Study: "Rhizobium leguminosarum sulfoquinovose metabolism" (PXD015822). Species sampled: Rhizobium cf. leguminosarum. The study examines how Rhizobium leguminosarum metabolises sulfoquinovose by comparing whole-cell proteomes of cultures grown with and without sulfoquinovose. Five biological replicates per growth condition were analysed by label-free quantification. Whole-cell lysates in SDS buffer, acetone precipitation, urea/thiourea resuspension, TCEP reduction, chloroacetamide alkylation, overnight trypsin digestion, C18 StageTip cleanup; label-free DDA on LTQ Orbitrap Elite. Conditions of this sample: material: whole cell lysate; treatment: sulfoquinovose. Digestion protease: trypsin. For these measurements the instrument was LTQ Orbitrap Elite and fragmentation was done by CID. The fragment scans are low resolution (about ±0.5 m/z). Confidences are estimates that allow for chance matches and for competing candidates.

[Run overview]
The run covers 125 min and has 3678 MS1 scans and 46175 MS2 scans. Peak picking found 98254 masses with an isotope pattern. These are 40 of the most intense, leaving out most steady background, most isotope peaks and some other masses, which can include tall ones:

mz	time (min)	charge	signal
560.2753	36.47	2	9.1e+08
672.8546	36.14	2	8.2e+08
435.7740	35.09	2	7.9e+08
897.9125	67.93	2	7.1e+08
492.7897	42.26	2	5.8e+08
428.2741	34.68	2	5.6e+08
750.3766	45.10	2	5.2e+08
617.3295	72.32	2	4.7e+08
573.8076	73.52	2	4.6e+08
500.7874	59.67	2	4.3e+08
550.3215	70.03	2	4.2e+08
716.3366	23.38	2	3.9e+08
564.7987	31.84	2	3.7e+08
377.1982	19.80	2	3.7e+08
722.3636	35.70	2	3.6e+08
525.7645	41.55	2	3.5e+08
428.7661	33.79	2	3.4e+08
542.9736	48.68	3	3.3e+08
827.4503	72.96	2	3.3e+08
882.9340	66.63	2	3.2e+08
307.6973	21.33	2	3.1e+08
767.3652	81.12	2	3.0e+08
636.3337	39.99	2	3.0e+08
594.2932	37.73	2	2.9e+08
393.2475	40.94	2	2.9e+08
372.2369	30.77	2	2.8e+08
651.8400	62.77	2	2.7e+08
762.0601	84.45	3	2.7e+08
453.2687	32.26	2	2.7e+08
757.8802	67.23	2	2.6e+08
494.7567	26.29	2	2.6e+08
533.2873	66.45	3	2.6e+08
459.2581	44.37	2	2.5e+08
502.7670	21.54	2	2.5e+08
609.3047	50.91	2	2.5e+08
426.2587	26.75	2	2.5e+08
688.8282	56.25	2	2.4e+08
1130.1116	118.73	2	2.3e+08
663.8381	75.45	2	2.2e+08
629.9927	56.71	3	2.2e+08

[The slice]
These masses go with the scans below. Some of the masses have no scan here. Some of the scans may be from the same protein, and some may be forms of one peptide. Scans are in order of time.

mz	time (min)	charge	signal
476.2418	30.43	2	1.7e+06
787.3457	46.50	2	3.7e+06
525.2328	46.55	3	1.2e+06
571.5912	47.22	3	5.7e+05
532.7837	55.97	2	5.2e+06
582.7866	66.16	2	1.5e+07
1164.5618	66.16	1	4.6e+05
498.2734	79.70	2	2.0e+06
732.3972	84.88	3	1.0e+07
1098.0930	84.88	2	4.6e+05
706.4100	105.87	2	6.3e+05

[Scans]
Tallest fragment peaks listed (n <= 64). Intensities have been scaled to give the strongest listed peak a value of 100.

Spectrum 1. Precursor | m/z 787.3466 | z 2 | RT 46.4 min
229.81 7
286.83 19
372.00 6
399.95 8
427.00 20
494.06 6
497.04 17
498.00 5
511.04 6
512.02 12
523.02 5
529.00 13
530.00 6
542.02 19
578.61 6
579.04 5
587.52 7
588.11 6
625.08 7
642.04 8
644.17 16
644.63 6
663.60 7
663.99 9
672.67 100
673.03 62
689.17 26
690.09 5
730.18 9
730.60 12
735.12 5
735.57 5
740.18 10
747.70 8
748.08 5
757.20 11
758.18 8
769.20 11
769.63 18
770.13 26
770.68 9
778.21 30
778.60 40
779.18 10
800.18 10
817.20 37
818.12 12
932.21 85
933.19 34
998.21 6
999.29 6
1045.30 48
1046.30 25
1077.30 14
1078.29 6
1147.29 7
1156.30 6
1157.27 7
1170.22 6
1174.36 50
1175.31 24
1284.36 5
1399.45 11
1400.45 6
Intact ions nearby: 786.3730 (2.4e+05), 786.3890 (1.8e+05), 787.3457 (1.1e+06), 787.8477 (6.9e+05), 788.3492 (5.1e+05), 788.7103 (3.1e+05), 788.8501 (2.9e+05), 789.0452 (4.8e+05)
Peptide candidates:
1. NDGLEIDQFDHDR, probability 0.99
Source protein: Acyl-homoserine-lactone synthase (ELH90_35475, A0A7M3DK18, Rhizobium leguminosarum)
Annotated peaks:
672.67 y11++
932.21 y7
1174.36 y9
1045.30 y8
778.60 parent-H2O++
817.20 y6
933.19 y7 iso1
689.17 y5
1046.30 y8 iso1
1175.31 y9 iso1
427.00 y3
542.02 y4
286.83 b3
644.17 y10++
529.00 b5
512.02 b5-NH3
818.12 y6 iso1
1399.45 b12
757.20 b7
800.18 y6-NH3
740.18 b7-NH3
730.18 y12++
399.95 b4
642.04 b6
1147.29 b10
1157.27 y9-NH3
587.52 y9++
229.81 b2
663.60 y11-H2O++
625.08 b6-NH3
511.04 b5-H2O
578.61 y9-H2O++
372.00 a4
1156.30 y9-H2O
1400.45 b12 iso1
1284.36 b11
690.09 y5 iso1
523.02 y8++

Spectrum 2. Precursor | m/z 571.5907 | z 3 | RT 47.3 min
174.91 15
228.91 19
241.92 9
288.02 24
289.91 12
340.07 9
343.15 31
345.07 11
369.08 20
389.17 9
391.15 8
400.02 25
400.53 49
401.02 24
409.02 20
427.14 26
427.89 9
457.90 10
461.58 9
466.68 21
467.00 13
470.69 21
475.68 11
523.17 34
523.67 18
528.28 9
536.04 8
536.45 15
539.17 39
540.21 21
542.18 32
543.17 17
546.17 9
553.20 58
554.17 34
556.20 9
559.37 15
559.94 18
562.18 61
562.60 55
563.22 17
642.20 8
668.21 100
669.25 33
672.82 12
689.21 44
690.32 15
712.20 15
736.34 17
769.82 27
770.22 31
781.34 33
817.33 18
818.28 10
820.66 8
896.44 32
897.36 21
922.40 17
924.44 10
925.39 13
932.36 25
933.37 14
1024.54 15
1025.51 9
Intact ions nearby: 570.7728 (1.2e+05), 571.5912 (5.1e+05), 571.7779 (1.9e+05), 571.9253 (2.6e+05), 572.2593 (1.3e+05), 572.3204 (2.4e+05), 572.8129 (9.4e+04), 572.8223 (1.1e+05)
Compared with scan 1, the neutral mass is about 139.07 Da heavier. The peaks in common include that scan's y3, y4, y5, y6, y7, y8++ and y11++. Moved by the same mass: scan 1's b2 to 369.08 (b3 here), b4 to 539.17 (b5 here), b5 to 668.21 (b6 here), b6 to 781.34 (b7 here), b7 to 896.44 (b8 here).
Peptide candidates:
1. RN(-17.03)DGLEIDQFDHDR, probability 0.70
2. anything else, probability 0.30
Source protein: Acyl-homoserine-lactone synthase (ELH90_35475, A0A7M3DK18, Rhizobium leguminosarum), if the peptide is right
Annotated peaks:
668.21 b6
689.21 y5
539.17 b5
523.17 y8++
669.25 b6 iso1
781.34 b7
896.44 b8
542.18 y4
769.82 b13++ or y13-H2O++
427.14 y3
932.36 y7
897.36 b8 iso1
466.68 y7++
369.08 b3
817.33 y6
1024.54 b9
690.32 y5 iso1
712.20 b12++
933.37 y7 iso1
672.82 y11++
345.07 y5++
818.28 y6 iso1
1025.51 b9 iso1
391.15 b7++

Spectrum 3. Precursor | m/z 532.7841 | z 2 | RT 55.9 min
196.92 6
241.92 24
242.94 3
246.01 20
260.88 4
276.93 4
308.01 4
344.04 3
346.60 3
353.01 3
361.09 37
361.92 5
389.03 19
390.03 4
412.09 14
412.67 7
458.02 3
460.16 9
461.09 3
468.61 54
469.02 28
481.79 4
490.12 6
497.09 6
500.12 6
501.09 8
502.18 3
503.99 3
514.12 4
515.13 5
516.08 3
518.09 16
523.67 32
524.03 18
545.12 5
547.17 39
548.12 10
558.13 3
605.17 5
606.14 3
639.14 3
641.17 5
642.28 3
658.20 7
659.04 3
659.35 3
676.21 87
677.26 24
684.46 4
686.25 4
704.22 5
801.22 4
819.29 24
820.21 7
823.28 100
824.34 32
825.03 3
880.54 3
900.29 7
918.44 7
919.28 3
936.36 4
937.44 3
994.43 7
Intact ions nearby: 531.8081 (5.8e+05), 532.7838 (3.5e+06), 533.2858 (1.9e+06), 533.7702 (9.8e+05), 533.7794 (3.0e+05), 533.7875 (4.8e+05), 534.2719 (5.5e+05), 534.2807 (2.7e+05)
Peptide candidates:
1. AGLFESVDVK, probability 0.99
Source protein: YCII-related domain-containing protein (BA011_18450, A0A1B1CCL2, Rhizobium leguminosarum)
Annotated peaks:
823.28 y7
676.21 y6
468.61 y8++
547.17 y5
361.09 y3
824.34 y7 iso1
523.67 parent-H2O++
677.26 y6 iso1
241.92 b3
819.29 b8
246.01 y2
389.03 b4
518.09 b5
412.09 y7++
548.12 y5 iso1
460.16 y4
501.09 b5-NH3
900.29 b9-H2O
820.21 b8 iso1
658.20 y6-H2O
500.12 b5-H2O
490.12 a5
605.17 b6
361.92 y3 iso1
704.22 b7
801.22 b8-H2O
390.03 b4 iso1
936.36 y8
686.25 b7-H2O
344.04 y3-NH3
659.04 y6-H2O iso1
461.09 y4 iso1
502.18 b5-NH3 iso1

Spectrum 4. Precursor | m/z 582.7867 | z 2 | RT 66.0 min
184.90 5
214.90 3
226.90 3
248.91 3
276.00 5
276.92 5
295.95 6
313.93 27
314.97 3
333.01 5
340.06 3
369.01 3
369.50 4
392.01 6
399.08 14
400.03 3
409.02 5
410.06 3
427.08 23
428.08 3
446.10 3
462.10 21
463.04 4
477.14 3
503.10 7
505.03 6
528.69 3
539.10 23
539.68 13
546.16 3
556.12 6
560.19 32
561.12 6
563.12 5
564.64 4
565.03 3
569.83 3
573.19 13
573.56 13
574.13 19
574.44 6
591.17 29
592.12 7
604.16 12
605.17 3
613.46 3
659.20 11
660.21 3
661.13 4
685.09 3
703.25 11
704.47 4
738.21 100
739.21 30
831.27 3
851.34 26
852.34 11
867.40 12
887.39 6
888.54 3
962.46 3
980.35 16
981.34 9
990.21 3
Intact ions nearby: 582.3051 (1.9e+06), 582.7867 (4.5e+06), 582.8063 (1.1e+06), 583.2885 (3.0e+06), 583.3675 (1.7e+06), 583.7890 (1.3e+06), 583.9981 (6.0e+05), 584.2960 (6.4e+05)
Peptide candidates:
1. SPEIFEWTR, probability 0.99
Source protein: Acyl-homoserine-lactone synthase (ELH90_35475, A0A7M3DK18, Rhizobium leguminosarum)
Annotated peaks:
738.21 y5
739.21 y5 iso1
591.17 y4
313.93 b3
851.34 y6
539.10 y8++
427.08 b4
462.10 y3
980.35 y7
399.08 a4
573.56 parent-H2O++
573.19 y4-H2O
852.34 y6 iso1
703.25 b6
981.34 y7 iso1
592.12 y4 iso1
556.12 b5-H2O
276.00 y2
409.02 b4-H2O
184.90 b2
463.04 y3 iso1
546.16 a5
428.08 b4 iso1

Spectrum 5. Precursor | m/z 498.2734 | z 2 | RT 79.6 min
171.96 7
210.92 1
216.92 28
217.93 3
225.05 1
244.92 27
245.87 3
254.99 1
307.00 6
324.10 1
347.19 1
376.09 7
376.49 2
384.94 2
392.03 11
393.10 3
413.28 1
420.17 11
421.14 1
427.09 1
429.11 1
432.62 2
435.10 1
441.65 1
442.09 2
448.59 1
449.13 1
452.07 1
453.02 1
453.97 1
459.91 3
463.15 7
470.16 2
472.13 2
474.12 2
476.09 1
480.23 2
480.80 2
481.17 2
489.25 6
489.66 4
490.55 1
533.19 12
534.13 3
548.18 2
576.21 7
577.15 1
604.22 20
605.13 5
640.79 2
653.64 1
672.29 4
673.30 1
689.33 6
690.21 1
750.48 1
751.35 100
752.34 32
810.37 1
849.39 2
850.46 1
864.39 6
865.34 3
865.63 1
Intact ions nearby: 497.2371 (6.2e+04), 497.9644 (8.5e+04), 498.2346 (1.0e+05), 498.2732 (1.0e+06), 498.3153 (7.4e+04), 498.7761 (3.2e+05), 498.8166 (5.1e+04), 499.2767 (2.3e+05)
Peptide candidates:
1. MLFALLC(+57.02)K, probability 0.99
Source protein: YCII-related domain-containing protein (BA011_18450, A0A1B1CCL2, Rhizobium leguminosarum)
Annotated peaks:
751.35 y6
752.34 y6 iso1
216.92 a2
244.92 b2
604.22 y5
533.19 y4
420.17 y3
392.03 b3
576.21 b5
376.09 y6++
463.15 b4
864.39 y7
307.00 y2
689.33 b6
489.25 parent-H2O++
605.13 y5 iso1
672.29 b6-NH3
393.10 b3 iso1
534.13 y4 iso1
865.34 y7 iso1
849.39 b7
432.62 y7++
690.21 b6 iso1
850.46 b7 iso1
421.14 y3 iso1
673.30 b6-NH3 iso1
577.15 b5 iso1

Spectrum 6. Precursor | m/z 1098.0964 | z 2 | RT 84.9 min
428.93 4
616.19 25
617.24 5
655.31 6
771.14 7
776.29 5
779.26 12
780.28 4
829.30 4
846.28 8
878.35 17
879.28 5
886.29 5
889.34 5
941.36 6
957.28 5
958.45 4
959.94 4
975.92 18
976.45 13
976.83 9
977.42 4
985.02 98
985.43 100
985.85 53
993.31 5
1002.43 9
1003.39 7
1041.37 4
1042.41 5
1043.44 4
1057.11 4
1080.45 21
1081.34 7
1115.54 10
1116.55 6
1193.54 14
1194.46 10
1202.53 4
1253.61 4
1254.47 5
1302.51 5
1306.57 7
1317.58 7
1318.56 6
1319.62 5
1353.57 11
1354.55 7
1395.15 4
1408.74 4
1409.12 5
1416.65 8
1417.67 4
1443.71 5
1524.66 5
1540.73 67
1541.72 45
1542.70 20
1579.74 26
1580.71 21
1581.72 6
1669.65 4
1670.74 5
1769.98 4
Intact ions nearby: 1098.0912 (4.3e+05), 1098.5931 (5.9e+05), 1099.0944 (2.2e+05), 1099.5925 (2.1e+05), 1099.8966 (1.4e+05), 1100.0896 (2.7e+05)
Peptide candidates:
1. LLPTTEPHLLSDVYPQIMK, probability 0.99
Source protein: Acyl-homoserine-lactone synthase (ELH90_35475, A0A7M3DK18, Rhizobium leguminosarum)
Annotated peaks:
985.43 y17++
1540.73 y13
1541.72 y13 iso1
1579.74 b14
616.19 y5
1580.71 b14 iso1
1080.45 y9
975.92 y17-H2O++
878.35 y7
1193.54 y10
779.26 y6
1115.54 b10
1194.46 y10 iso1
1002.43 b9
1416.65 b13
1081.34 y9 iso1
1003.39 b9 iso1
1317.58 b12
1306.57 y11
1318.56 b12 iso1
1116.55 b10 iso1
655.31 b6
889.34 b8
993.31 y8
617.24 y5 iso1
1443.71 y12
879.28 y7 iso1
1041.37 y18++
1202.53 b11
1417.67 b13 iso1
1669.65 y14
780.28 y6 iso1

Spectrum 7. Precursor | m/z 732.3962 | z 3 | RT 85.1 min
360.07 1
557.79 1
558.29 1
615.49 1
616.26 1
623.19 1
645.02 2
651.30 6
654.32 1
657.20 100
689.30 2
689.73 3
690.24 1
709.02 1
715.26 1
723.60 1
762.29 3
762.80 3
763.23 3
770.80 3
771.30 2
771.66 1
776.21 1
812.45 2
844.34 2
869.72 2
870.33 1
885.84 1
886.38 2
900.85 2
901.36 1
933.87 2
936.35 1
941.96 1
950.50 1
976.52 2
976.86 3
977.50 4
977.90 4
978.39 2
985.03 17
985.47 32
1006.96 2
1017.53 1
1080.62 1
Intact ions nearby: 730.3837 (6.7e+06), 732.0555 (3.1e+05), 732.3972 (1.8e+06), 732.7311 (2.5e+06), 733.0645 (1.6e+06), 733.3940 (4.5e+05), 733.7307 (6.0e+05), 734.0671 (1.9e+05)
Peptide candidates:
1. LLPTTEPHLLSDVYPQIMK, probability 0.90
Source protein: Acyl-homoserine-lactone synthase (ELH90_35475, A0A7M3DK18, Rhizobium leguminosarum)
Annotated peaks:
657.20 y17+++
985.47 y17++
770.80 y13++

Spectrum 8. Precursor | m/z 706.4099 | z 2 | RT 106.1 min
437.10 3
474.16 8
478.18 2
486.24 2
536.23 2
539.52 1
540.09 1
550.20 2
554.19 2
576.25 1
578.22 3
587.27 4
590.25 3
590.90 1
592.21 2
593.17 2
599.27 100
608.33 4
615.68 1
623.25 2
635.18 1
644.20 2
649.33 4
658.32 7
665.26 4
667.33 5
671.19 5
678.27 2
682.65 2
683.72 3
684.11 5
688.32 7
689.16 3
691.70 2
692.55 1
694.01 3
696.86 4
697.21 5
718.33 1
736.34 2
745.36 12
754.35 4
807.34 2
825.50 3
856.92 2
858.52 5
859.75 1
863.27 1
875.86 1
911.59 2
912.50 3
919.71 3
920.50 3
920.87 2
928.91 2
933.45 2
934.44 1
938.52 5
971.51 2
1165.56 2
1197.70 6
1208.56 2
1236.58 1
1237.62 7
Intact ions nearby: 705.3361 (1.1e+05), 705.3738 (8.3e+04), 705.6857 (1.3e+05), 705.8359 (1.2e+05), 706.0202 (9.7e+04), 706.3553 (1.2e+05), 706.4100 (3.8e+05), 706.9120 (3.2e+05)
Peptide candidates:
1. TLPELLSAIDAIR, probability 0.99
Source protein: DUF86 domain-containing protein (A4A59_017125, A0ACD5F0E6, Rhizobium leguminosarum)
Annotated peaks:
599.27 y11++
745.36 y7
474.16 y4
658.32 y6
1237.62 b12
1197.70 y11
938.52 b9
858.52 y8
667.33 b6
754.35 b7
587.27 y5
649.33 b6-H2O
825.50 b8
736.34 b7-H2O
807.34 b8-H2O
971.51 y9

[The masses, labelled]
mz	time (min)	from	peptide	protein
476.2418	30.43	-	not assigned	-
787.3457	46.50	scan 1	NDGLEIDQFDHDR	Acyl-homoserine-lactone synthase (A0A7M3DK18)
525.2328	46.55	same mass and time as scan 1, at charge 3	NDGLEIDQFDHDR	Acyl-homoserine-lactone synthase (A0A7M3DK18)
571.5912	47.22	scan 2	RN(-17.03)DGLEIDQFDHDR (uncertain)	Acyl-homoserine-lactone synthase (A0A7M3DK18), if the peptide is right
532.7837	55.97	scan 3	AGLFESVDVK	YCII-related domain-containing protein (A0A1B1CCL2)
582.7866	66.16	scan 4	SPEIFEWTR	Acyl-homoserine-lactone synthase (A0A7M3DK18)
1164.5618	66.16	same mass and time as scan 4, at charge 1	SPEIFEWTR	Acyl-homoserine-lactone synthase (A0A7M3DK18)
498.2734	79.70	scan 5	MLFALLC(+57.02)K	YCII-related domain-containing protein (A0A1B1CCL2)
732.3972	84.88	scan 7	LLPTTEPHLLSDVYPQIMK	Acyl-homoserine-lactone synthase (A0A7M3DK18)
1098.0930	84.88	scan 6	LLPTTEPHLLSDVYPQIMK	Acyl-homoserine-lactone synthase (A0A7M3DK18)
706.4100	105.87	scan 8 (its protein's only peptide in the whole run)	TLPELLSAIDAIR	DUF86 domain-containing protein (A0ACD5F0E6) (rests on one peptide)

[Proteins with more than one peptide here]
- Scans 1, 4, 6 and 7: 3 peptides of Acyl-homoserine-lactone synthase (ELH90_35475, A0A7M3DK18, Rhizobium leguminosarum). These scans cover residues 24-36, 54-72 and 79-87 of its 216 residues. Scan 2 may belong here too.
- Scans 3 and 5: 2 peptides of YCII-related domain-containing protein (BA011_18450, A0A1B1CCL2, Rhizobium leguminosarum). These scans cover residues 1-8 and 77-86 of its 97 residues.